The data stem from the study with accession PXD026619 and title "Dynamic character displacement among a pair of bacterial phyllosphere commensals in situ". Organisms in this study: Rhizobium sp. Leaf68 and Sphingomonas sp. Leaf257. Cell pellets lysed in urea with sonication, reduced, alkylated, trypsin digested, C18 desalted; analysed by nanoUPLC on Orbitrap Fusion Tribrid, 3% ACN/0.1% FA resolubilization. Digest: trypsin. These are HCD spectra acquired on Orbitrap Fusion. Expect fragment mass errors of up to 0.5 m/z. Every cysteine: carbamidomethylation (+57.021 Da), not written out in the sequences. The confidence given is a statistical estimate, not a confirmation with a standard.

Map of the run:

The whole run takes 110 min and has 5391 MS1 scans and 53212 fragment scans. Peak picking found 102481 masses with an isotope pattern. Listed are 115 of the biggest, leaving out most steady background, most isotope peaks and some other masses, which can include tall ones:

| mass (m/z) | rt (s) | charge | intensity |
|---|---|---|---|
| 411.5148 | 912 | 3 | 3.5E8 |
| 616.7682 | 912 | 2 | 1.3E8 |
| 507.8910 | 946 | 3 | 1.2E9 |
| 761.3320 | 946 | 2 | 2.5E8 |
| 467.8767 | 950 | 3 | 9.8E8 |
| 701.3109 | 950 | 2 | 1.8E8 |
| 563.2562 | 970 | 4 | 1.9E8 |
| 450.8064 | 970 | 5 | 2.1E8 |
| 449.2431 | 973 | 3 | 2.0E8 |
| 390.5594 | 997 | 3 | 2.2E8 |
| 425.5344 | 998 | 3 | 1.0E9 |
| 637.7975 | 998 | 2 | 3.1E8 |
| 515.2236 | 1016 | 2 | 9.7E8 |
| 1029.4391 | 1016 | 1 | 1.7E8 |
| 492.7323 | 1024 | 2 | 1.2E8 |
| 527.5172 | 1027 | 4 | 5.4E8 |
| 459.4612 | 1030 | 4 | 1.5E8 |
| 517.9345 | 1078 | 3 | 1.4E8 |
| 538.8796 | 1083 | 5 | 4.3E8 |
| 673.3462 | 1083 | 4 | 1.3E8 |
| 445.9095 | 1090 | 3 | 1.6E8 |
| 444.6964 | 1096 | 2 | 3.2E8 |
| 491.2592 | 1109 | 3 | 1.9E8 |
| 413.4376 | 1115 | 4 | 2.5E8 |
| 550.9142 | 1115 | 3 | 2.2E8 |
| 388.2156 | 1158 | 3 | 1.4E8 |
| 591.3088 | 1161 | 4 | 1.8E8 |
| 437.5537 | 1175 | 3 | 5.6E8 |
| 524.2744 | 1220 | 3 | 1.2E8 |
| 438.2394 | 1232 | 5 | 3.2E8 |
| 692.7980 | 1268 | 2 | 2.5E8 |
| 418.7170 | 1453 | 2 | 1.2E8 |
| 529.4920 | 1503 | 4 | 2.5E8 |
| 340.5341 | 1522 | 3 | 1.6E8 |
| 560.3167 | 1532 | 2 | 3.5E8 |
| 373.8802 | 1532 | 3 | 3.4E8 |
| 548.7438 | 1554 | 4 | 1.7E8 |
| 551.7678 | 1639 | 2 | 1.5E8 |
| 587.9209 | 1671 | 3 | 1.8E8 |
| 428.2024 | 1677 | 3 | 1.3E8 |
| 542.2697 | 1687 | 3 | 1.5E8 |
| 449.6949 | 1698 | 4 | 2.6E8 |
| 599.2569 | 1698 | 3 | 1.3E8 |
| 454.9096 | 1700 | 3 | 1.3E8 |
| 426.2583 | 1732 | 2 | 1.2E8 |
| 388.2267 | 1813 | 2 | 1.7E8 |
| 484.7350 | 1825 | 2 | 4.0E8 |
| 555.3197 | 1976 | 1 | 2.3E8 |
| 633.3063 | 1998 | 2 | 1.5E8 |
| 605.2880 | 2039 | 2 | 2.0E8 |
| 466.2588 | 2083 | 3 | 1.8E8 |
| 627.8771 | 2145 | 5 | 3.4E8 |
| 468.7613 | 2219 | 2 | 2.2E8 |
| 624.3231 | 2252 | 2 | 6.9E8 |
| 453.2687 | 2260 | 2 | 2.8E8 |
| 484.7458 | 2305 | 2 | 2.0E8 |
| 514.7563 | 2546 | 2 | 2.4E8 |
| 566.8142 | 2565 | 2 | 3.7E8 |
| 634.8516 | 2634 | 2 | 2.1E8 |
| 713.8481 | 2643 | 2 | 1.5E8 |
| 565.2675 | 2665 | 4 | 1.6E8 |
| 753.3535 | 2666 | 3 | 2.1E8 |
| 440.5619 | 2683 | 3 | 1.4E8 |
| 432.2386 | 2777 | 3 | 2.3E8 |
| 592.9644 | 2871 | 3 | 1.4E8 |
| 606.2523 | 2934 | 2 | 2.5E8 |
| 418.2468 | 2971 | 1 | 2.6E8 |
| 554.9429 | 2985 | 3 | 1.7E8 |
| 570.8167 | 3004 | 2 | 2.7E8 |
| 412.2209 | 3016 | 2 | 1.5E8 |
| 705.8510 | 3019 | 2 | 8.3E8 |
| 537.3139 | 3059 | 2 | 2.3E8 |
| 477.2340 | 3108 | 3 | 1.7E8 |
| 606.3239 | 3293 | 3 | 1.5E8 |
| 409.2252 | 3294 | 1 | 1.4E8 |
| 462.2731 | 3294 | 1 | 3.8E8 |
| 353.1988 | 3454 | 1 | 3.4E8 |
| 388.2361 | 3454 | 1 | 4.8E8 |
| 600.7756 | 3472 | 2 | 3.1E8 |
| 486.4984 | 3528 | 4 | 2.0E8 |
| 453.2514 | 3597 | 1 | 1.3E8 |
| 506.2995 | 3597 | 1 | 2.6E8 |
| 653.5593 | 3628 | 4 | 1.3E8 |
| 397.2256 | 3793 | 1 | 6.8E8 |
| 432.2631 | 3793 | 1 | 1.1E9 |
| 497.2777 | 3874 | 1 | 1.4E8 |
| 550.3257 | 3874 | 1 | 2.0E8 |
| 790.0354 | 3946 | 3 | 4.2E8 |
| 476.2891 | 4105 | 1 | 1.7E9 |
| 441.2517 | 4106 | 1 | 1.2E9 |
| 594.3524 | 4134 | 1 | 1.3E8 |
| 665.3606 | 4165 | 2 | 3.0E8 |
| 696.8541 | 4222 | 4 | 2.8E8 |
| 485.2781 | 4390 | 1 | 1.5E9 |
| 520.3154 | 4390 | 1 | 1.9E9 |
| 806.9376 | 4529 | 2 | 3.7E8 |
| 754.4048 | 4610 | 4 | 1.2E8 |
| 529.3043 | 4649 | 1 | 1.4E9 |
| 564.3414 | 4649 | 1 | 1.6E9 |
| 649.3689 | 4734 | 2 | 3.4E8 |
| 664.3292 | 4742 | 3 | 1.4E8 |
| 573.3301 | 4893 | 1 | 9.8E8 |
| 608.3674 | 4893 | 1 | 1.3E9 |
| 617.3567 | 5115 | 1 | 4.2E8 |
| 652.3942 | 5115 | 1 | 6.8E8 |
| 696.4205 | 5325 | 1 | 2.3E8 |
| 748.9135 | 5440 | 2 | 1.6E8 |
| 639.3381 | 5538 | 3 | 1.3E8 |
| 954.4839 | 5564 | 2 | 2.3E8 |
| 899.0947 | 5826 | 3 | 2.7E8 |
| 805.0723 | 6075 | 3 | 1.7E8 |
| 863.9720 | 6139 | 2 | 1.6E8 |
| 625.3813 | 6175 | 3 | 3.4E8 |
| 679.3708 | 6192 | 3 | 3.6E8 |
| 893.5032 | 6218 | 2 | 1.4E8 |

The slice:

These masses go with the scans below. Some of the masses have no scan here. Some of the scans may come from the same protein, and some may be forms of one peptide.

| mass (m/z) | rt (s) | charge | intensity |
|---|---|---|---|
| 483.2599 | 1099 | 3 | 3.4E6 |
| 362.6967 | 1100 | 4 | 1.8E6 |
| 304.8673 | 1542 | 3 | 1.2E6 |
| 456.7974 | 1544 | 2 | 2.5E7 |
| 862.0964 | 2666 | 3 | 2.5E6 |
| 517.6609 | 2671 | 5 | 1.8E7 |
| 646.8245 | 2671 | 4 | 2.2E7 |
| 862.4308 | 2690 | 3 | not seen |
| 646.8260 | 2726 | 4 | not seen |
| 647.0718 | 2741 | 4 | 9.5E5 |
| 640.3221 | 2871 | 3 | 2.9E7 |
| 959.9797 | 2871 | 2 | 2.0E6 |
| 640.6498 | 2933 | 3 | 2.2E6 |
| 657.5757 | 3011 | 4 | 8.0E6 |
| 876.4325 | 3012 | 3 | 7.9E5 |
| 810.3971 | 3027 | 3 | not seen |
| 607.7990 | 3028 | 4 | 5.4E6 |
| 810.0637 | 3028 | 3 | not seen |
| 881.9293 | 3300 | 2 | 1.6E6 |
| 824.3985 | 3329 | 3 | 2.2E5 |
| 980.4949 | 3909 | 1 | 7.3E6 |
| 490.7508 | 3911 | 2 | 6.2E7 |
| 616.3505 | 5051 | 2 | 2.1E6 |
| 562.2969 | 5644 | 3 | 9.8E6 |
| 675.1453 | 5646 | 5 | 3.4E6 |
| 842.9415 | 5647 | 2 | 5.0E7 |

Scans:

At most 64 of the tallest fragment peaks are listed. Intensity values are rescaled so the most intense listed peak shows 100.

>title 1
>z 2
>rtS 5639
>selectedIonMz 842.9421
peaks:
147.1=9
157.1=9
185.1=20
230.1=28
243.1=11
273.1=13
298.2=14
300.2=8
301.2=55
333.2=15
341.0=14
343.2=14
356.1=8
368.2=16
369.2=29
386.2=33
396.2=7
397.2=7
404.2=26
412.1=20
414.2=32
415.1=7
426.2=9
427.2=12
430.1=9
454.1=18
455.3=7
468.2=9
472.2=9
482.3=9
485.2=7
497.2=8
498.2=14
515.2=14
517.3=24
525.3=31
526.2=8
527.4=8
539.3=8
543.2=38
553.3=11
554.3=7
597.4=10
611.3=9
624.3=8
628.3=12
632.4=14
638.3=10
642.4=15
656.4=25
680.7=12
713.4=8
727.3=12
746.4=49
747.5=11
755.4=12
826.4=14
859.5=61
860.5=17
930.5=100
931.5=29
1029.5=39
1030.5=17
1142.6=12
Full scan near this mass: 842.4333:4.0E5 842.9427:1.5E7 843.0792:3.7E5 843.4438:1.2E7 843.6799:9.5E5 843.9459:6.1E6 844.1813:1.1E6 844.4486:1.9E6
Peptide matches: {"GGDALELVAINDLADAK": 0.99}
From: Glyceraldehyde-3-phosphate dehydrogenase (gapA, A0A147J2A9, Sphingomonas sanguinis)
Peaks accounted for: y1 (147.1); b3 (230.1); a4 (273.1); b4 (301.2); y3 (333.2); a5 or y4-H2O (386.2); b5-H2O (396.2); y4 (404.2); b5 (414.2); b5 M+1 (415.1); a6 or y10++ (515.2); y5 (517.3); b6-H2O (525.3); b6-H2O M+1 (526.2); b6 (543.2); a7 (628.3); y6 (632.4); b7-H2O (638.3); b7 (656.4); y7 (746.4); y7 M+1 (747.5); b8 (755.4); b9 (826.4); y8 (859.5); y8 M+1 (860.5); y9 (930.5); y9 M+1 (931.5); y10 (1029.5); y10 M+1 (1030.5); y11 (1142.6)

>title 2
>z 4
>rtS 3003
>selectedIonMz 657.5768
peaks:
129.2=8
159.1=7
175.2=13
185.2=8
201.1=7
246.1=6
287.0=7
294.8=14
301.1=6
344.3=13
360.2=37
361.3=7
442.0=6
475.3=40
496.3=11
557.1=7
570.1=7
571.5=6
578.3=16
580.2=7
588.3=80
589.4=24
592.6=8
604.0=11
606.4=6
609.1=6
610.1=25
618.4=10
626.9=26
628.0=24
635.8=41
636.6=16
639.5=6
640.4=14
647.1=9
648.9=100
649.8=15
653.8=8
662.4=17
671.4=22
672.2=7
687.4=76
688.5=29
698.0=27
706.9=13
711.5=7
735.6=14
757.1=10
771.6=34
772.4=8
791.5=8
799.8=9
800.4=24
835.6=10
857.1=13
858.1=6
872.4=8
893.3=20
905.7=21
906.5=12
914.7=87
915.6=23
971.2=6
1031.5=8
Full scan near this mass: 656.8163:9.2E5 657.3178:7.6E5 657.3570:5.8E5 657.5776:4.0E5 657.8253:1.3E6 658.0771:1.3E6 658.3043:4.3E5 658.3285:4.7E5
Peptide matches: {"(carb)-DSIHGRYPGEVSAEGNDIVIDGKR": 0.85, "something unlisted": 0.15}
From: Glyceraldehyde-3-phosphate dehydrogenase (gapA, A0A147J2A9, Sphingomonas sanguinis)
Peaks accounted for: b1 (159.1); y1 (175.2); b2 (246.1); y5++ (294.8); y6++ (344.3); y3 (360.2); y3 M+1 (361.3); y4 (475.3); b4 (496.3); b10++ (578.3); y5 (588.3); y5 M+1 (589.4); b17+++ (610.1); y18+++ (640.4); b12-H2O++ (662.4); b12++ (671.4); y6 (687.4); y6 M+1 (688.5); b13-H2O++ (698.0); b13++ (706.9); y20+++ (711.5); y21+++ or b21+++ (757.1); b14++ (771.6); b15++ (799.8); y7 (800.4); b16++ (857.1); b7 (872.4); b17++ (914.7); y8 (915.6); b18++ (971.2)

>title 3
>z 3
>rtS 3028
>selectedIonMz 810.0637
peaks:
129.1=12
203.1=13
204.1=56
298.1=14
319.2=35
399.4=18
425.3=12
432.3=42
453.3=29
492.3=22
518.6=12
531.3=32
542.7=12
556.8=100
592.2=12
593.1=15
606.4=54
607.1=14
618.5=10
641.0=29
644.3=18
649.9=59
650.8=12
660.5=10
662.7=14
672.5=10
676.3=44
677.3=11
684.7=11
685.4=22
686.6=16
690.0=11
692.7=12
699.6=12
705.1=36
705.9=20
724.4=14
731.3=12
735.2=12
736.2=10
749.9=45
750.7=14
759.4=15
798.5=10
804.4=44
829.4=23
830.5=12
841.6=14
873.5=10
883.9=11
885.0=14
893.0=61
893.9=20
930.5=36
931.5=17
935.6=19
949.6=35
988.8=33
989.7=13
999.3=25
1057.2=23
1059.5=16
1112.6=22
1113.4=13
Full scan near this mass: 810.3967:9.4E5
Peptide matches: {"DSIHGRYPGEVSAEGNDIVIDGK": 0.99}
From: Glyceraldehyde-3-phosphate dehydrogenase (gapA, A0A147J2A9, Sphingomonas sanguinis)
Peaks accounted for: y1-H2O (129.1); b2 (203.1); y2 (204.1); b3-H2O (298.1); y3 (319.2); y4 (432.3); b4 (453.3); b5-H2O or b9++ (492.3); y5 (531.3); b10++ or y11-H2O++ (556.8); b11++ (606.4); y6 (644.3); b12++ (649.9); b13-H2O++ (676.3); b13++ (685.4); y20+++ (705.1); b14++ (749.9); y7 (759.4); prec-H2O+++ (804.4); b7 (829.4); b7 M+1 (830.5); y8 (873.5); b17-H2O++ (883.9); b17++ (893.0); y9 (930.5); y9 M+1 (931.5); b18++ (949.6); y19++ (988.8); y20++ (1057.2); y10 (1059.5); b10 (1112.6); b10 M+1 (1113.4)

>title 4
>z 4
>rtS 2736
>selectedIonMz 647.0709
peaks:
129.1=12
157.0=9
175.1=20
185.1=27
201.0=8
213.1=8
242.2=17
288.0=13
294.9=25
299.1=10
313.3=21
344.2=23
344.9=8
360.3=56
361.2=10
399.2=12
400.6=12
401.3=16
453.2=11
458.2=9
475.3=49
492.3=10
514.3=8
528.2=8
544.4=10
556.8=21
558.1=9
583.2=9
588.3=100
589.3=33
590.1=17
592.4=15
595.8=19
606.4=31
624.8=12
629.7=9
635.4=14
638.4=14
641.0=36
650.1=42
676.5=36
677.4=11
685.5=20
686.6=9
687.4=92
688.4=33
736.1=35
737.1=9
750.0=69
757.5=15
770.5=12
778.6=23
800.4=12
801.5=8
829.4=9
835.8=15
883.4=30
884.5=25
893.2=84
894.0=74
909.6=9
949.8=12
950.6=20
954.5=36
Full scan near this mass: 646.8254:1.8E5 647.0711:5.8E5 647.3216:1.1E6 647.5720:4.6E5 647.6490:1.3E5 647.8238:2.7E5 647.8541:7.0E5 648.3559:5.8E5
Against scan 2, the neutral mass is about 42.02 Da lighter. Shared peaks include that scan's y3, y4, y5, y5++, y6, y6++ and y7. Moved by the same mass, divided by the ion's charge: scan 2's b12++ to 650.1, b13++ to 685.5, b15++ to 778.6, b16++ to 835.8, b17++ to 893.2.
Peptide matches: {"DSIHGRYPGEVSAEGN(deam)DIVIDGKR": 0.95}
From: Glyceraldehyde-3-phosphate dehydrogenase (gapA, A0A147J2A9, Sphingomonas sanguinis)
Peaks accounted for: y1 or a2 (175.1); y5++ (294.9); y6++ (344.2); y3 (360.3); y3 M+1 (361.2); b4 (453.2); y4-NH3 or y8++ (458.2); y4 (475.3); y10++ (544.4); b10++ (556.8); y5 (588.3); y5 M+1 (589.3); b11++ (606.4); a6 (638.4); y18+++ or b12-H2O++ (641.0); b12++ (650.1); b13-H2O++ (676.5); b13++ (685.5); y6 (687.4); y6 M+1 (688.4); b14++ (750.0); b15++ (778.6); y7 (800.4); y7 M+1 (801.5); b7 (829.4); b16++ (835.8); b17++ (893.2)

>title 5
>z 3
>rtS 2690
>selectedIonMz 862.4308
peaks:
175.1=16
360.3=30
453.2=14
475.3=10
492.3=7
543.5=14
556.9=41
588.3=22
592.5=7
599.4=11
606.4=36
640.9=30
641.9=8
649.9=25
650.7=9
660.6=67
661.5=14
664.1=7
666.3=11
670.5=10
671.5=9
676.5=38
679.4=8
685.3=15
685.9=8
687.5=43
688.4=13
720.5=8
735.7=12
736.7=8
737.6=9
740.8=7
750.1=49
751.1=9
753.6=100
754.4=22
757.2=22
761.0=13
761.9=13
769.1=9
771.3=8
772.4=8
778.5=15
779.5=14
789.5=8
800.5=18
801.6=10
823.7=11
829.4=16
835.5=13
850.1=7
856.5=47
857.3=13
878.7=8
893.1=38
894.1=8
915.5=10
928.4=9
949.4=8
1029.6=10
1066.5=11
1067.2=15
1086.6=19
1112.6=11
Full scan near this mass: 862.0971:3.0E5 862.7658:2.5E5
Peptide matches: {"DSIHGRYPGEVSAEGNDIVIDGKR as its M+1 isotope": 0.99}
From: Glyceraldehyde-3-phosphate dehydrogenase (gapA, A0A147J2A9, Sphingomonas sanguinis)
Peaks accounted for: y1 (175.1); y3 (360.3); b4 (453.2); y4 (475.3); b10++ (556.9); y5 (588.3); b11++ (606.4); b12-H2O++ (640.9); b12++ (649.9); b6 (666.3); b13-H2O++ (676.5); b13++ (685.3); y6 (687.5); y6 M+1 (688.4); b14-H2O++ (740.8); b14++ (750.1); y21+++ (757.2); b15++ (778.5); y7 (800.5); b7 (829.4); b16++ (835.5); prec-H2O+++ (856.5); y17++ (878.7); b17++ (893.1); y8 (915.5); b18++ (949.4); y9 (1029.6); y20++ (1066.5); y10 (1086.6); b10 (1112.6)

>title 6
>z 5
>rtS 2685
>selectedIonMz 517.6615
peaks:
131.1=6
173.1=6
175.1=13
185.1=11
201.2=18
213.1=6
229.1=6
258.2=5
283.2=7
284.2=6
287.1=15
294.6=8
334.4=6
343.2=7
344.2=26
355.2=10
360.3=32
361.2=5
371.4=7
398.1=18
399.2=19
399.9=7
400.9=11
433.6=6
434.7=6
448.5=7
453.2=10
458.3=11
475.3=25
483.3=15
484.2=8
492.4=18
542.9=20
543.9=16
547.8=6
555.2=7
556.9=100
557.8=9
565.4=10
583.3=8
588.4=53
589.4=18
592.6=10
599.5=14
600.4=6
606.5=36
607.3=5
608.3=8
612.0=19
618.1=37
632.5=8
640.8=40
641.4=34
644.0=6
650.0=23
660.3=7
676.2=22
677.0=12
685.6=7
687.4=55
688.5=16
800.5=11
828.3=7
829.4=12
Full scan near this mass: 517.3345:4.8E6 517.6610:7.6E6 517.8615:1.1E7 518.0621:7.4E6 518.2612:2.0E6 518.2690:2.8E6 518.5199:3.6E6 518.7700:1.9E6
Against scan 4, the neutral mass is about 0.98 Da lighter. Shared peaks include scan 4's b11++, b12++, y3, y4, y5, y6, y6++ and y7.
Peptide matches: {"DSIHGRYPGEVSAEGNDIVIDGKR": 0.99}
From: Glyceraldehyde-3-phosphate dehydrogenase (gapA, A0A147J2A9, Sphingomonas sanguinis)
Peaks accounted for: y1 (175.1); b2-H2O (185.1); y3-NH3 (343.2); y6++ (344.2); y3 (360.3); y3 M+1 (361.2); y7++ (400.9); b4 (453.2); y8++ or y4-NH3 (458.3); y4 (475.3); b10++ (556.9); y5 (588.4); y5 M+1 (589.4); b11++ (606.5); y11++ (608.3); b12-H2O++ or y18+++ (640.8); y12++ (644.0); b12++ (650.0); y6 (687.4); y6 M+1 (688.5); y7 (800.5); b7 (829.4)

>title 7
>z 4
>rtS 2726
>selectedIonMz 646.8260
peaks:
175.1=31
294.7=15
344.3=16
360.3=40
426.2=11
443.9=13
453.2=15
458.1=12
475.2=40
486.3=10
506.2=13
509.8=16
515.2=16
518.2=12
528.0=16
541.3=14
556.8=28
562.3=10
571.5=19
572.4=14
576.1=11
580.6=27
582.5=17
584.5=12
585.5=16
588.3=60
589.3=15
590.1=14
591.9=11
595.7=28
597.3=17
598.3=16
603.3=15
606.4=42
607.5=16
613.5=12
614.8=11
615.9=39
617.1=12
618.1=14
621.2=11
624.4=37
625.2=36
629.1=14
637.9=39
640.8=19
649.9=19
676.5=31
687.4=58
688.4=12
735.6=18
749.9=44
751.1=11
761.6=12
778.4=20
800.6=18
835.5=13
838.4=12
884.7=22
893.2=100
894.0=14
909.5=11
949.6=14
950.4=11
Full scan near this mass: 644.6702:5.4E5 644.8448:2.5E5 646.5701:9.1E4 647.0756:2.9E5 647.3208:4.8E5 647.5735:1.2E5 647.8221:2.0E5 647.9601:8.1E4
The same neutral mass as scan 6, in a different charge state. Recurring here: scan 6's b11++, b12++, y1, y3, y4, y5, y6 and y7.
Peptide matches: {"DSIHGRYPGEVSAEGNDIVIDGKR": 0.99}
From: Glyceraldehyde-3-phosphate dehydrogenase (gapA, A0A147J2A9, Sphingomonas sanguinis)
Peaks accounted for: y1 (175.1); y5++ (294.7); y3 (360.3); b4 (453.2); y4 (475.2); y9++ (515.2); b10++ (556.8); y5 (588.3); y5 M+1 (589.3); b11++ (606.4); b12++ (649.9); b13-H2O++ (676.5); y6 (687.4); y6 M+1 (688.4); b14++ (749.9); b15++ (778.4); y7 (800.6); b16++ (835.5); b17++ (893.2); b18++ (949.6)

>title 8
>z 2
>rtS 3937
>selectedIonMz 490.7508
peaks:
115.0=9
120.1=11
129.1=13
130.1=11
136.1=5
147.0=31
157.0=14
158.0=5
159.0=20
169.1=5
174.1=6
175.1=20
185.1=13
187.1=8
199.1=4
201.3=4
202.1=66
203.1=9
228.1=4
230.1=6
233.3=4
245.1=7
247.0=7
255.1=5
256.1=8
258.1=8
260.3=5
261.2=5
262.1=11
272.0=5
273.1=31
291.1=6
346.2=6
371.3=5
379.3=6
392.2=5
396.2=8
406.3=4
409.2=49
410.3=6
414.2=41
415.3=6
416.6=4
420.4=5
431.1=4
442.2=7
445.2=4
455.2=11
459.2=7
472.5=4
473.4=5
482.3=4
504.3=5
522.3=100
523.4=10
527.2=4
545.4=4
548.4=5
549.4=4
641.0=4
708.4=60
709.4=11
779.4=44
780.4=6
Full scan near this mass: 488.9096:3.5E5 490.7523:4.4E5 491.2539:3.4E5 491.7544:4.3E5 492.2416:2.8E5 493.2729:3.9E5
Peptide matches: {"SNAWLFSR": 0.99}
From: Glyceraldehyde-3-phosphate dehydrogenase (gapA, A0A147J2A9, Sphingomonas sanguinis)
Peaks accounted for: immonium F (120.1); y1-H2O (157.0); immonium W (159.0); a2 (174.1); y1 (175.1); b2-NH3 (185.1); b2 (202.1); b3-H2O (255.1); b3-NH3 (256.1); y2 (262.1); b3 (273.1); y3-NH3 (392.2); y3 (409.2); y3 M+1 (410.3); b4-NH3 (442.2); b4 (459.2); y4-H2O (504.3); y4 (522.3); y4 M+1 (523.4); y5 (708.4); y5 M+1 (709.4); y6 (779.4); y6 M+1 (780.4)

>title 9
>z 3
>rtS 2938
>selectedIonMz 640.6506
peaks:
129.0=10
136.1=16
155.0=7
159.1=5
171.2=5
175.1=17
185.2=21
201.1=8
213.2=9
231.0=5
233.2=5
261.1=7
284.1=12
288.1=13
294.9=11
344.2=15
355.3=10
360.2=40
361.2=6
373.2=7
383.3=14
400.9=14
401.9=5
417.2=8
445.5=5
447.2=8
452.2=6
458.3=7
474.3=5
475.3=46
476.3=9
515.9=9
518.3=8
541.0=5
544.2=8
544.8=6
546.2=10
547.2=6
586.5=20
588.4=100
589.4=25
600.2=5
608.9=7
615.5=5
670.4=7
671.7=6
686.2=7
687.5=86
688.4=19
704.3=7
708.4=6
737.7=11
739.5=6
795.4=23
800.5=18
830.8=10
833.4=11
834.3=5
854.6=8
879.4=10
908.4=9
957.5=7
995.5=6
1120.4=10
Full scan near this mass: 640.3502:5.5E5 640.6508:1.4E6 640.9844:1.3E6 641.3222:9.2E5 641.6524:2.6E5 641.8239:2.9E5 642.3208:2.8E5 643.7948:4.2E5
Against scan 4, the neutral mass is about 665.32 Da lighter. The peaks in common include that scan's y3, y4, y5, y5++, y6, y7 and y10++.
Peptide matches: {"YPGEVSAEGN(deam)DIVIDGKR": 0.98}
From: Glyceraldehyde-3-phosphate dehydrogenase (gapA, A0A147J2A9, Sphingomonas sanguinis)
Peaks accounted for: immonium Y (136.1); y1 (175.1); b2 (261.1); y5++ (294.9); y6++ or y9+++ (344.2); y3 (360.2); y3 M+1 (361.2); y7++ (400.9); b4 (447.2); y4 (475.3); y4 M+1 (476.3); y9++ (515.9); y10++ (544.2); b5 (546.2); y17+++ (586.5); y5 (588.4); y5 M+1 (589.4); y6-NH3 (670.4); b7-H2O (686.2); y6 (687.5); y6 M+1 (688.4); b7 (704.3); y14++ (737.7); y7 (800.5); y16++ (830.8); b8 (833.4); b8 M+1 (834.3); y17++ (879.4); b11 (1120.4)

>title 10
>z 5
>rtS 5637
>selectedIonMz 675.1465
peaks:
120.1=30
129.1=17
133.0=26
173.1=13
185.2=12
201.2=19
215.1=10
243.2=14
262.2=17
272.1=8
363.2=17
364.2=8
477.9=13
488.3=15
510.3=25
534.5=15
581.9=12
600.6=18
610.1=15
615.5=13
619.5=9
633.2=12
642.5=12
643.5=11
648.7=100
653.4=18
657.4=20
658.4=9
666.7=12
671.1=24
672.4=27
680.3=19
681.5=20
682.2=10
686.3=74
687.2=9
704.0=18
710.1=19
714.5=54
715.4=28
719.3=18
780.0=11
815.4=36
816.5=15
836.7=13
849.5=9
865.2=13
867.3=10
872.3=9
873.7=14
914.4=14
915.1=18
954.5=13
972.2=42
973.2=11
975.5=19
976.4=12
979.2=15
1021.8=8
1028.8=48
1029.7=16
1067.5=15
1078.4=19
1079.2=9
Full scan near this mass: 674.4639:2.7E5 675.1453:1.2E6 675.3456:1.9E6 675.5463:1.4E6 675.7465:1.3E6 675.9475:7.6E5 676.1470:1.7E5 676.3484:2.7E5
Peptide matches: {"VTAERDPANLPHKELGVDLVLECTGFFTDK": 0.99}
From: Glyceraldehyde-3-phosphate dehydrogenase (gapA, A0A147J2A9, Sphingomonas sanguinis)
Peaks accounted for: immonium F (120.1); a2 (173.1); b2 (201.2); y2 (262.2); b3 (272.1); y3 (363.2); b9++ (477.9); y8++ (488.3); y4 (510.3); b10++ (534.5); b18+++ (648.7); y5 (657.4); y5 M+1 (658.4); b6 (672.4); b19+++ (686.3); y6 (714.5); y6 M+1 (715.4); b14++ (780.0); y7 (815.4); y7 M+1 (816.5); b15++ (836.7); b16++ (865.2); b9 (954.5); y17++ or b18++ (972.2); y8 (975.5); y8 M+1 (976.4); b19++ (1028.8); b10 (1067.5); b20++ (1078.4)

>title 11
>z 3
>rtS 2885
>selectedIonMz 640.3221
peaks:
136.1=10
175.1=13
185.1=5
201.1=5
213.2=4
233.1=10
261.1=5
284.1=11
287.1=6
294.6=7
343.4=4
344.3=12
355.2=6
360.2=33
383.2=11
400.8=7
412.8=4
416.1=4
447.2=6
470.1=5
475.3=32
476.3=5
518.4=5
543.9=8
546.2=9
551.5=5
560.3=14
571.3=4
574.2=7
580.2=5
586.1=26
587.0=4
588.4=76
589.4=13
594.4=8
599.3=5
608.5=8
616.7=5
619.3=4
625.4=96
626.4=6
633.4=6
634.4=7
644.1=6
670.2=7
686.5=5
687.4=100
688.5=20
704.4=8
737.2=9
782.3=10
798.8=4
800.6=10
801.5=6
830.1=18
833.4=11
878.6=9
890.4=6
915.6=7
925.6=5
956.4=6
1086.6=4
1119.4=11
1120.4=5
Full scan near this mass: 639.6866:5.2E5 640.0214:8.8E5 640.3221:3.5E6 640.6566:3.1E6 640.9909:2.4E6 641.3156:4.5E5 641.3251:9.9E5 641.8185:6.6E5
Compared with scan 9, the neutral mass is about 0.99 Da lighter. Recurring here: that scan's y4, y5, y5++, y6, y7, y7++, y10++ and y17+++.
Peptide matches: {"YPGEVSAEGNDIVIDGKR": 0.99}
From: Glyceraldehyde-3-phosphate dehydrogenase (gapA, A0A147J2A9, Sphingomonas sanguinis)
Peaks accounted for: immonium Y (136.1); y1 (175.1); a2 (233.1); b2 (261.1); y5++ (294.6); y6++ or y9+++ (344.3); y3 (360.2); y7++ (400.8); b4 (447.2); y4 (475.3); y4 M+1 (476.3); y10++ (543.9); b5 (546.2); b11++ (560.3); y5-NH3 (571.3); y17+++ (586.1); y5 (588.4); y5 M+1 (589.4); y11-H2O++ (599.3); y11++ (608.5); b12++ (616.7); b6 (633.4); y12++ (644.1); y6 (687.4); y6 M+1 (688.5); b7 (704.4); y14++ (737.2); y7 (800.6); y16++ (830.1); b8 (833.4); y17++ (878.6); b9 (890.4); y8 (915.6); y10 (1086.6); b11 (1119.4); b11 M+1 (1120.4)

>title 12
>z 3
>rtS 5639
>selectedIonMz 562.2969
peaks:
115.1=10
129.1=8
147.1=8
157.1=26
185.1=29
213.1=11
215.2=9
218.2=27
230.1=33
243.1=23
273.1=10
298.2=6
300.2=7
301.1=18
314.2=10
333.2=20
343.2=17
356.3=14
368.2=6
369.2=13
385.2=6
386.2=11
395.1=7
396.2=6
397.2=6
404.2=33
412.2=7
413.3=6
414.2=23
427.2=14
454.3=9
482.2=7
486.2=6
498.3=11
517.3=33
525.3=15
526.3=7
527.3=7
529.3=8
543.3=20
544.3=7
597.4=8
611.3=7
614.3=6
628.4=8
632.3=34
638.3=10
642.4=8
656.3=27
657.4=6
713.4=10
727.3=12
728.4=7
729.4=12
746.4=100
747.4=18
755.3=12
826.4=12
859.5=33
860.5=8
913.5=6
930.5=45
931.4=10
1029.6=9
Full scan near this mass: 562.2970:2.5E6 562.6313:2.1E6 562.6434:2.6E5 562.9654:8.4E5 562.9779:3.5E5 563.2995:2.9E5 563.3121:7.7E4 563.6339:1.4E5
The same neutral mass as scan 1, at another charge and at about the same time. The peaks in common include that scan's y3, y4, y5, y6, y7, y8, y9 and y10.
Peptide matches: {"GGDALELVAINDLADAK": 0.99}
From: Glyceraldehyde-3-phosphate dehydrogenase (gapA, A0A147J2A9, Sphingomonas sanguinis)
Peaks accounted for: b2 (115.1); y1-H2O (129.1); y1 (147.1); y2 (218.2); b3 (230.1); a4 (273.1); b4 (301.1); y3 (333.2); b8-H2O++ (369.2); y4-H2O or a5 (386.2); y4 (404.2); b5 (414.2); y5 (517.3); b6-H2O (525.3); b6-H2O M+1 (526.3); b11++ (527.3); b6 (543.3); b6 M+1 (544.3); y6-H2O (614.3); a7 (628.4); y6 (632.3); b7-H2O (638.3); b7 (656.3); b7 M+1 (657.4); y7-NH3 (729.4); y7 (746.4); y7 M+1 (747.4); b8 (755.3); b9 (826.4); y8 (859.5); y8 M+1 (860.5); y9-NH3 (913.5); y9 (930.5); y9 M+1 (931.4); y10 (1029.6)

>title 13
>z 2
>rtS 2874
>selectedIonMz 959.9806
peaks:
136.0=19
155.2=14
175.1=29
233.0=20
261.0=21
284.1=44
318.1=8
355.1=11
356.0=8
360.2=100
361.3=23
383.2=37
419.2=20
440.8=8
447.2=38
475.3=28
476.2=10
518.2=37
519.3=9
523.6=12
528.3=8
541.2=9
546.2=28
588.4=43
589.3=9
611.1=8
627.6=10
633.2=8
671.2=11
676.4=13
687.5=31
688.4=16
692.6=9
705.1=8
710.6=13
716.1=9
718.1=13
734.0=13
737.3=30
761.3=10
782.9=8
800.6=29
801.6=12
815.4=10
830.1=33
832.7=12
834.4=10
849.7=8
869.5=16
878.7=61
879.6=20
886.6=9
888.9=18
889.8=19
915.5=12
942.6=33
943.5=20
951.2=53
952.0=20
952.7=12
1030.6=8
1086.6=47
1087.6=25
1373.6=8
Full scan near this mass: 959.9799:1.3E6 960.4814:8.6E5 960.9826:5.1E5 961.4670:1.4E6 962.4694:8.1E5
The same neutral mass as scan 11, in a different charge state and at about the same time. The peaks in common include that scan's y5, y6, y7, y8, y10, y14++, y16++ and y17++.
Peptide matches: {"YPGEVSAEGNDIVIDGKR": 0.99}
From: Glyceraldehyde-3-phosphate dehydrogenase (gapA, A0A147J2A9, Sphingomonas sanguinis)
Peaks accounted for: y1 (175.1); b2 (261.0); b3 (318.1); y3 (360.2); y3 M+1 (361.3); a4 (419.2); b4 (447.2); y4 (475.3); y4 M+1 (476.2); a5 (518.2); b5-H2O (528.3); b5 (546.2); y5 (588.4); y5 M+1 (589.3); b6 (633.2); a7 (676.4); y6 (687.5); y6 M+1 (688.4); y14++ (737.3); y7 (800.6); b8-H2O (815.4); y16++ (830.1); y17++ (878.7); y8 (915.5); prec-H2O++ (951.2); y10 (1086.6); y10 M+1 (1087.6); y13 (1373.6)

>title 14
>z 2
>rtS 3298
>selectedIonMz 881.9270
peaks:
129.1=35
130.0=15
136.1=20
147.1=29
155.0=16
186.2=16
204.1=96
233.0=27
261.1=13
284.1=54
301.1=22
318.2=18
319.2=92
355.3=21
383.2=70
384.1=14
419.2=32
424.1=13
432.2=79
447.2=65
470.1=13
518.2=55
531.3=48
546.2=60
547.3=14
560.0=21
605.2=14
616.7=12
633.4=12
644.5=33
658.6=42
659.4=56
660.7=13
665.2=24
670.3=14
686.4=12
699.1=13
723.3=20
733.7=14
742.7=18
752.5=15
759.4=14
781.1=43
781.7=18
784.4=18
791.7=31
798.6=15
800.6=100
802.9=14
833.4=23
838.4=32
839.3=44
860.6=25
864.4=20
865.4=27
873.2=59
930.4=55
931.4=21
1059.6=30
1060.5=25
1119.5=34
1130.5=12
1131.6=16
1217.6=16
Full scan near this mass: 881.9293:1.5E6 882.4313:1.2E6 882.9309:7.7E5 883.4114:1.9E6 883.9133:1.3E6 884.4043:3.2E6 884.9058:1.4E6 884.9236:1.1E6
Relative to scan 11, this peptide measures about 156.11 Da lighter. Shared peaks include scan 11's b2, b4, b5, b6, b8 and b11. Moved by the same mass: that scan's y3 to 204.1 (y2 here), y4 to 319.2 (y3 here), y5 to 432.2 (y4 here), y6 to 531.3 (y5 here), y7 to 644.5 (y6 here).
Peptide matches: {"YPGEVSAEGNDIVIDGK": 0.99}
From: Glyceraldehyde-3-phosphate dehydrogenase (gapA, A0A147J2A9, Sphingomonas sanguinis)
Peaks accounted for: y1-H2O (129.1); y1 (147.1); y2-H2O (186.2); y2 (204.1); a2 (233.0); b2 (261.1); y3-H2O or b3-NH3 (301.1); b3 (318.2); y3 (319.2); a4 (419.2); y4 (432.2); b4 (447.2); a5 (518.2); y5 (531.3); b5 (546.2); b5 M+1 (547.3); a6 (605.2); b6 (633.4); y6 (644.5); y14++ (723.3); y7 (759.4); y16++ (800.6); b8 (833.4); prec-H2O++ (873.2); y9 (930.4); y9 M+1 (931.4); y10 (1059.6); y10 M+1 (1060.5); b11 (1119.5); y11 (1130.5); y12 (1217.6)

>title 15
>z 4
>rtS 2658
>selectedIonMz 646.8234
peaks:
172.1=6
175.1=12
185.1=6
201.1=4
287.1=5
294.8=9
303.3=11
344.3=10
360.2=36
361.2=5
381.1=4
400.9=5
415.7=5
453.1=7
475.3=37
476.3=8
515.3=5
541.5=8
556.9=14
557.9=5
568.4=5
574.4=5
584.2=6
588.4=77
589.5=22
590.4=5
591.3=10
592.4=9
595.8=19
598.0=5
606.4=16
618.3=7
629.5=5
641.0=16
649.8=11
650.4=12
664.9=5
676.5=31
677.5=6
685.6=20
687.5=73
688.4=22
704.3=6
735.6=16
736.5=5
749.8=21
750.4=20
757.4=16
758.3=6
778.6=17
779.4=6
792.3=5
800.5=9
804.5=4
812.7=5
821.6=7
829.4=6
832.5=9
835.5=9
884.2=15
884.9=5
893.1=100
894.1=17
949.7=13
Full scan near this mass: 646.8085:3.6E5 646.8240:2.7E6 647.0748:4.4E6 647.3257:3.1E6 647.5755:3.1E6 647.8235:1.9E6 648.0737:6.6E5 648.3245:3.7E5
Same neutral mass as scan 6, in a different charge state and at about the same time. Shared peaks include that scan's b12++, y3, y4, y5, y6, y6++, y7 and y7++.
Peptide matches: {"DSIHGRYPGEVSAEGNDIVIDGKR": 0.99}
From: Glyceraldehyde-3-phosphate dehydrogenase (gapA, A0A147J2A9, Sphingomonas sanguinis)
Peaks accounted for: y1 or a2 (175.1); b2-H2O (185.1); y5++ (294.8); y2 (303.3); y6++ (344.3); y3 (360.2); y3 M+1 (361.2); y7++ (400.9); y4 (475.3); y4 M+1 (476.3); y9++ (515.3); b10++ (556.9); y5 (588.4); y5 M+1 (589.5); b17+++ (595.8); b11++ (606.4); b12++ (649.8); b13-H2O++ (676.5); b13++ (685.6); y6 (687.5); y6 M+1 (688.4); b14++ (749.8); y21+++ (757.4); b15++ (778.6); y7 (800.5); b7 (829.4); b16++ (835.5); b17++ (893.1); b18++ (949.7)

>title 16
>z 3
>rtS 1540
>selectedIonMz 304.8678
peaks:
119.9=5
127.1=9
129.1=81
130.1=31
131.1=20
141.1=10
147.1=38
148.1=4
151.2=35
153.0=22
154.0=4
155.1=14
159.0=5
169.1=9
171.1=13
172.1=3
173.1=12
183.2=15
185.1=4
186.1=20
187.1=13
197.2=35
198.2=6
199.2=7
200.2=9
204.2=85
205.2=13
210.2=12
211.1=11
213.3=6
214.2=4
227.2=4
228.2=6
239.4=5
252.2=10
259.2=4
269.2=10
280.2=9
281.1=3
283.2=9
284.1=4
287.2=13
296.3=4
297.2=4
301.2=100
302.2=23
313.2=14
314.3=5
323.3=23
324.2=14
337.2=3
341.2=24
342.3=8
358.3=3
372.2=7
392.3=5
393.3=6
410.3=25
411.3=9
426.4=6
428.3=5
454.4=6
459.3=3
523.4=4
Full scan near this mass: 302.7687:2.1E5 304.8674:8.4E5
Peptide matches: {"KVLISAPGK": 0.99}
From: Glyceraldehyde-3-phosphate dehydrogenase (gapA, A0A147J2A9, Sphingomonas sanguinis)
Peaks accounted for: y1-H2O (129.1); y1 (147.1); y3++ (151.2); b3++ (171.1); a2 (200.2); y2 (204.2); b2-H2O (210.2); b2 (228.2); y3-H2O (283.2); y3 (301.2); a3 (313.2); b3-H2O (323.3); b3 (341.2); y4 (372.2); b4 (454.4); y5 (459.3)

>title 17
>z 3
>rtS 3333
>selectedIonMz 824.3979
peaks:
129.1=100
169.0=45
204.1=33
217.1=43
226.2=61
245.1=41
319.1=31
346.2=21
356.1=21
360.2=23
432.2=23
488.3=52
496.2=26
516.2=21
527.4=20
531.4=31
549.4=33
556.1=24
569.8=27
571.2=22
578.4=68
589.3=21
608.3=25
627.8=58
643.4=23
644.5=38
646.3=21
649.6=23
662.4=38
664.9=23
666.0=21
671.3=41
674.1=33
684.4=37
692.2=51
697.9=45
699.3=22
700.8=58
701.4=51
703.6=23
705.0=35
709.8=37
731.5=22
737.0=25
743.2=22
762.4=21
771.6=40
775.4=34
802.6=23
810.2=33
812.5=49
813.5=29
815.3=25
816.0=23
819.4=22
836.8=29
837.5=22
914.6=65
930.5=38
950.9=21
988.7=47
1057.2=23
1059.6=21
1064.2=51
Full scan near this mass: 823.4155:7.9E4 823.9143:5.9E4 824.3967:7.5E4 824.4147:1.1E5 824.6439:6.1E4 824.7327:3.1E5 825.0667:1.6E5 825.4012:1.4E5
Peptide matches: {"(carb)-DSIHGRYPGEVSAEGNDIVIDGK": 0.35, "something unlisted": 0.65}
From: Glyceraldehyde-3-phosphate dehydrogenase (gapA, A0A147J2A9, Sphingomonas sanguinis), if the peptide is right
Peaks accounted for: y1-H2O (129.1); y2 (204.1); y3 (319.1); y4 (432.2); b4 (496.2); y5 (531.4); b10++ (578.4); b11++ (627.8); y6 (644.5); b12++ (671.3); b14-H2O++ (762.4); b14++ (771.6); b17++ (914.6); y9 (930.5); y19++ (988.7); y20++ (1057.2); y10 (1059.6)

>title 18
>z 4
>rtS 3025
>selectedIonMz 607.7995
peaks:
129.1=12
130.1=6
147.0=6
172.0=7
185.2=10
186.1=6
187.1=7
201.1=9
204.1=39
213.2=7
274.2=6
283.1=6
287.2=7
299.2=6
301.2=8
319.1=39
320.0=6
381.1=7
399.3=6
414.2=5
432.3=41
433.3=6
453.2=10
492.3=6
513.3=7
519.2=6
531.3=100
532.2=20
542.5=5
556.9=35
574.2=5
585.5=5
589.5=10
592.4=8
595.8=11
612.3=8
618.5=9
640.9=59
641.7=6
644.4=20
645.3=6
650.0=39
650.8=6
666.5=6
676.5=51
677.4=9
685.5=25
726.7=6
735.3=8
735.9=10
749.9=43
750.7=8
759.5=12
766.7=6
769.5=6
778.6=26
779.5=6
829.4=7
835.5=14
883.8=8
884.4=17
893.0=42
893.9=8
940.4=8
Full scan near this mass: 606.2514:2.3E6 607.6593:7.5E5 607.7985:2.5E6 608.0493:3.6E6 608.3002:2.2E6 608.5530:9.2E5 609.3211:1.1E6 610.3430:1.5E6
The same neutral mass as scan 3, at another charge and at about the same time. Shared peaks include scan 3's b14++, b17++, y2, y3, y4, y5, y6 and y7.
Peptide matches: {"DSIHGRYPGEVSAEGNDIVIDGK": 0.99}
From: Glyceraldehyde-3-phosphate dehydrogenase (gapA, A0A147J2A9, Sphingomonas sanguinis)
Peaks accounted for: y1-H2O (129.1); y1 (147.0); y2-NH3 (187.1); y2 (204.1); y3-H2O (301.2); y3 (319.1); y4-H2O (414.2); y4 (432.3); y4 M+1 (433.3); b4 (453.2); y5-H2O (513.3); y5 (531.3); y5 M+1 (532.2); b10++ (556.9); b17+++ (595.8); y6 (644.4); y6 M+1 (645.3); b12++ (650.0); b13-H2O++ (676.5); b13++ (685.5); b14++ (749.9); y7 (759.5); b15++ (778.6); b7 (829.4); b16++ (835.5); b17++ (893.0)

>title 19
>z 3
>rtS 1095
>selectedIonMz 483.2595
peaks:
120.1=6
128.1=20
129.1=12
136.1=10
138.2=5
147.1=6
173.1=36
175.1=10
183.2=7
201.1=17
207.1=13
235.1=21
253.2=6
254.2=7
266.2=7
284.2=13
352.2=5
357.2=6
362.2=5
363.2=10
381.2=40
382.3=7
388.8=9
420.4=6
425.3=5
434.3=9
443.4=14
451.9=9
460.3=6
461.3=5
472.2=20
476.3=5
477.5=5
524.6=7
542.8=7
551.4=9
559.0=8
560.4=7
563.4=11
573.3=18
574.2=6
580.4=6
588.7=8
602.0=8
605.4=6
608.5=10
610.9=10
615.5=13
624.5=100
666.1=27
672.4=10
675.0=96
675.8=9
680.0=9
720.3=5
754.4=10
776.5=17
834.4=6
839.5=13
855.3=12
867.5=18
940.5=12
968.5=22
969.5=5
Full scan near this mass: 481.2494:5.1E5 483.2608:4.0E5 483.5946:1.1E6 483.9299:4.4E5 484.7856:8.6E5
Peptide matches: {"VTAERDPANLPHK": 0.99}
From: Glyceraldehyde-3-phosphate dehydrogenase (gapA, A0A147J2A9, Sphingomonas sanguinis)
Peaks accounted for: y1 (147.1); a2 (173.1); b2-H2O (183.2); b2 (201.1); b3-H2O (254.2); y2-H2O (266.2); y2 (284.2); y3-H2O (363.2); y3 (381.2); y3 M+1 (382.3); y7++ (388.8); y4-H2O (476.3); y5 (608.5); y11-H2O++ (615.5); y11++ (624.5); b6 (672.4); y12++ (675.0); y7 (776.5)

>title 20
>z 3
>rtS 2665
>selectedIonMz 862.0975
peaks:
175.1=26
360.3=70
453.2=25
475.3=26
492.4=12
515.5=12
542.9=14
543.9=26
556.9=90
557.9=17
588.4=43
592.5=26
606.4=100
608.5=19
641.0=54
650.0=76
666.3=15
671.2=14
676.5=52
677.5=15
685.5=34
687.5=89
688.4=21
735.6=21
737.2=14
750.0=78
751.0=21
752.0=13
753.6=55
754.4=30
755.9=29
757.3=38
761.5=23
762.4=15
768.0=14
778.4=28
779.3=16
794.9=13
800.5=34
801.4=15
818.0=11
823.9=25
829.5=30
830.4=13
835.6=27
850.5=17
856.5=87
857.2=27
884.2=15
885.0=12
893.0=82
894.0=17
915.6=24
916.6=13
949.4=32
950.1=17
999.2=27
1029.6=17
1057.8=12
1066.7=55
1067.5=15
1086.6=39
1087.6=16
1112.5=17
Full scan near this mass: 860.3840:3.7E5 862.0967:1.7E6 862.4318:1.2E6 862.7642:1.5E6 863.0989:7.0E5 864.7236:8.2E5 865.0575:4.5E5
The same neutral mass as scan 6, in a different charge state and at about the same time. Shared peaks include scan 6's b12++, y1, y3, y4, y5, y6, y7 and y11++.
Peptide matches: {"DSIHGRYPGEVSAEGNDIVIDGKR": 0.99}
From: Glyceraldehyde-3-phosphate dehydrogenase (gapA, A0A147J2A9, Sphingomonas sanguinis)
Peaks accounted for: y1 (175.1); y3 (360.3); b4 (453.2); y4 (475.3); b9++ (492.4); y9++ (515.5); y10++ (543.9); b10++ (556.9); y5 (588.4); b11++ (606.4); y11++ (608.5); b12++ (650.0); b6 (666.3); b13-H2O++ (676.5); b13++ (685.5); y6 (687.5); y6 M+1 (688.4); y14++ (737.2); b14++ (750.0); y21+++ (757.3); b15++ (778.4); y7 (800.5); b7 (829.5); b7 M+1 (830.4); b16++ (835.6); prec-H2O+++ (856.5); b17-H2O++ (884.2); b17++ (893.0); y8 (915.6); y8 M+1 (916.6); b18++ (949.4); b19++ (999.2); y9 (1029.6); y20++ (1066.7); y10 (1086.6); y10 M+1 (1087.6); b10 (1112.5)

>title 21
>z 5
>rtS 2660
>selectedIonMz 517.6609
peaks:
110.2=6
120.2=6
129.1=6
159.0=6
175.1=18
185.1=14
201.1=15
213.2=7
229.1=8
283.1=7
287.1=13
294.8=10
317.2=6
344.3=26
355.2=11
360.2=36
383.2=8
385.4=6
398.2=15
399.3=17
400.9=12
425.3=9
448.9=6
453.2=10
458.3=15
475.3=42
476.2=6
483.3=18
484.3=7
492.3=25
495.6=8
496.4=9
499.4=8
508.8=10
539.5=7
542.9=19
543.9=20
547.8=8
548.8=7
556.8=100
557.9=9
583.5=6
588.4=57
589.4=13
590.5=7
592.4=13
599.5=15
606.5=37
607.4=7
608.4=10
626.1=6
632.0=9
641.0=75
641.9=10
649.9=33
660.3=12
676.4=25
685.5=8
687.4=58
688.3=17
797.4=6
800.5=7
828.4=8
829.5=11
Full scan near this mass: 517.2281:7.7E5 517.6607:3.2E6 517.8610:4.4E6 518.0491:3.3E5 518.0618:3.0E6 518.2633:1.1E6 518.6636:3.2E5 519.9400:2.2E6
The same neutral mass as scan 20, in a different charge state and at about the same time. The peaks in common include that scan's y1, y3, y4, y5, y6, y7, y10++ and y11++.
Peptide matches: {"DSIHGRYPGEVSAEGNDIVIDGKR": 0.99}
From: Glyceraldehyde-3-phosphate dehydrogenase (gapA, A0A147J2A9, Sphingomonas sanguinis)
Peaks accounted for: immonium H (110.2); y1 (175.1); b2-H2O (185.1); y5++ (294.8); y6++ (344.3); y3 (360.2); y7++ (400.9); a4 (425.3); b4 (453.2); y8++ or y4-NH3 (458.3); y4 (475.3); y4 M+1 (476.2); b5-H2O or b9++ (492.3); y10++ (543.9); b10++ (556.8); y5 (588.4); y5 M+1 (589.4); b11++ (606.5); y11++ (608.4); b12++ (649.9); b13-H2O++ (676.4); b13++ (685.5); y6 (687.4); y6 M+1 (688.3); y7 (800.5); b7 (829.5)

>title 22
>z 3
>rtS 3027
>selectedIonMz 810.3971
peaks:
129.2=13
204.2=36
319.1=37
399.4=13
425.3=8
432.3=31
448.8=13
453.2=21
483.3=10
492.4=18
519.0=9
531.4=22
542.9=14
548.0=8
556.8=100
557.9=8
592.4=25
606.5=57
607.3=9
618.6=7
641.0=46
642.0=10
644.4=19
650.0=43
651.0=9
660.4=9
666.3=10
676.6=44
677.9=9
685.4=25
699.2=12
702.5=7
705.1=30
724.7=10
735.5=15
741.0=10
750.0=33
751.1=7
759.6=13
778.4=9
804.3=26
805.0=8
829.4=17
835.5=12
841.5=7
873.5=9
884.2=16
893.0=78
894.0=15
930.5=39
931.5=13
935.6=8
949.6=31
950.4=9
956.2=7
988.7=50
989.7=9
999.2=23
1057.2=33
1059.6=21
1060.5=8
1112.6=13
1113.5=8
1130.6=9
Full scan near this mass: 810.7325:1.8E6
Peptide matches: {"DSIHGRYPGEVSAEGNDIVIDGK as its M+1 isotope": 0.99}
From: Glyceraldehyde-3-phosphate dehydrogenase (gapA, A0A147J2A9, Sphingomonas sanguinis)
Peaks accounted for: y1-H2O (129.2); y2 (204.2); y3 (319.1); a4 (425.3); y4 (432.3); b4 (453.2); y5 (531.4); b10++ or y11-H2O++ (556.8); b11++ (606.5); y6 (644.4); b12++ (650.0); b6 (666.3); b13-H2O++ (676.6); b13++ (685.4); y20+++ (705.1); b14-H2O++ (741.0); b14++ (750.0); y7 (759.6); b15++ (778.4); prec-H2O+++ (804.3); b7 (829.4); b16++ (835.5); y8 (873.5); b17++ (893.0); y9 (930.5); y9 M+1 (931.5); b18++ (949.6); y19++ (988.7); b19++ (999.2); y20++ (1057.2); y10 (1059.6); y10 M+1 (1060.5); b10 (1112.6); b10 M+1 (1113.5); y11 (1130.6)

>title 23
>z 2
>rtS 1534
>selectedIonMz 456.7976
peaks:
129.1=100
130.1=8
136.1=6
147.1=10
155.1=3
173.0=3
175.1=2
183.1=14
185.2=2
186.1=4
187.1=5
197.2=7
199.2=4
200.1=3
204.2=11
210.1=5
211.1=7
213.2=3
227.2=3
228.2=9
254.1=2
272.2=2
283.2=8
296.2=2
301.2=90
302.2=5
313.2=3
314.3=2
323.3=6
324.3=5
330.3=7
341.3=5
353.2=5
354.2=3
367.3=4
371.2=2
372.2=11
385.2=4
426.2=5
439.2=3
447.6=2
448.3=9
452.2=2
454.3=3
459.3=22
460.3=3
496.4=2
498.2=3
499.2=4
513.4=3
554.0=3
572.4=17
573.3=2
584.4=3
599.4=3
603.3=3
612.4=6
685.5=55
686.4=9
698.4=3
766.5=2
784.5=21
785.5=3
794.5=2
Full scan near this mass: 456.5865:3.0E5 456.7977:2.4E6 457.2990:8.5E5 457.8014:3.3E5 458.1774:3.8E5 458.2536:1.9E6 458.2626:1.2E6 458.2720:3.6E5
Same neutral mass as scan 16, in a different charge state and at about the same time. The peaks in common include that scan's b2, b3, b4, y1, y2, y3, y4 and y5.
Peptide matches: {"KVLISAPGK": 0.99}
From: Glyceraldehyde-3-phosphate dehydrogenase (gapA, A0A147J2A9, Sphingomonas sanguinis)
Peaks accounted for: y1-H2O (129.1); y1 (147.1); y2-H2O (186.1); y2 (204.2); b2-H2O (210.1); b2-NH3 (211.1); b2 (228.2); y3-H2O (283.2); y3 (301.2); a3 (313.2); b3-H2O (323.3); b3 (341.3); y4 (372.2); b4 (454.3); y5 (459.3); y5 M+1 (460.3); a5 (513.4); y6 (572.4); y6 M+1 (573.3); a6 (584.4); b6 (612.4); y7 (685.5); y7 M+1 (686.4); y8 (784.5); y8 M+1 (785.5)

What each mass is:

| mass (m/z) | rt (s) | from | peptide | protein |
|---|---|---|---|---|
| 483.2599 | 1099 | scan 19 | VTAERDPANLPHK | gapA |
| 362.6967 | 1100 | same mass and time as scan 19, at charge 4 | VTAERDPANLPHK | gapA |
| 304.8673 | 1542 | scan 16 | KVLISAPGK | gapA |
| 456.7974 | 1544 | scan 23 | KVLISAPGK | gapA |
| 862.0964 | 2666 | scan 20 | DSIHGRYPGEVSAEGNDIVIDGKR | gapA |
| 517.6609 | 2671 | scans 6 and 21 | DSIHGRYPGEVSAEGNDIVIDGKR | gapA |
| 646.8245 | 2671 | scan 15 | DSIHGRYPGEVSAEGNDIVIDGKR | gapA |
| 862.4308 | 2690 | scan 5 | DSIHGRYPGEVSAEGNDIVIDGKR as its M+1 isotope | gapA |
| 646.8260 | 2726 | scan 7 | DSIHGRYPGEVSAEGNDIVIDGKR | gapA |
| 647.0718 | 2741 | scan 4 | DSIHGRYPGEVSAEGN(deam)DIVIDGKR | gapA |
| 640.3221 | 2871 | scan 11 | YPGEVSAEGNDIVIDGKR | gapA |
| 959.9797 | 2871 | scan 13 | YPGEVSAEGNDIVIDGKR | gapA |
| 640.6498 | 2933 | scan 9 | YPGEVSAEGN(deam)DIVIDGKR | gapA |
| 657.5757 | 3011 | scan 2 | (carb)-DSIHGRYPGEVSAEGNDIVIDGKR | gapA |
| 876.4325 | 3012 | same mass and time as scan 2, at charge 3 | (carb)-DSIHGRYPGEVSAEGNDIVIDGKR | gapA |
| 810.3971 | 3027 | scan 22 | DSIHGRYPGEVSAEGNDIVIDGK as its M+1 isotope | gapA |
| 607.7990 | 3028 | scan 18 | DSIHGRYPGEVSAEGNDIVIDGK | gapA |
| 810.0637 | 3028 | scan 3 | DSIHGRYPGEVSAEGNDIVIDGK | gapA |
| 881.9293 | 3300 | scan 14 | YPGEVSAEGNDIVIDGK | gapA |
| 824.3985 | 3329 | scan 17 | (carb)-DSIHGRYPGEVSAEGNDIVIDGK (only a guess) | gapA, if the peptide is right |
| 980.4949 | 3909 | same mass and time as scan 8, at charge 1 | SNAWLFSR | gapA |
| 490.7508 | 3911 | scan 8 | SNAWLFSR | gapA |
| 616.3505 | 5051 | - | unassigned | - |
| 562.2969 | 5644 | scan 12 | GGDALELVAINDLADAK | gapA |
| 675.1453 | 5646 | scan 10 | VTAERDPANLPHKELGVDLVLECTGFFTDK | gapA |
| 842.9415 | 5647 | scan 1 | GGDALELVAINDLADAK | gapA |

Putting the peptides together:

- Scans 1, 2, 3, 4, 5, 6, 7, 8, 9, 10, 11, 12, 13, 14, 15, 16, 18, 19, 20, 21, 22 and 23: 9 peptides of Glyceraldehyde-3-phosphate dehydrogenase (gapA, A0A147J2A9, Sphingomonas sanguinis). These scans cover residues 25-73, 76-105 and 118-126 of its 336 residues. Scan 17 may belong here too.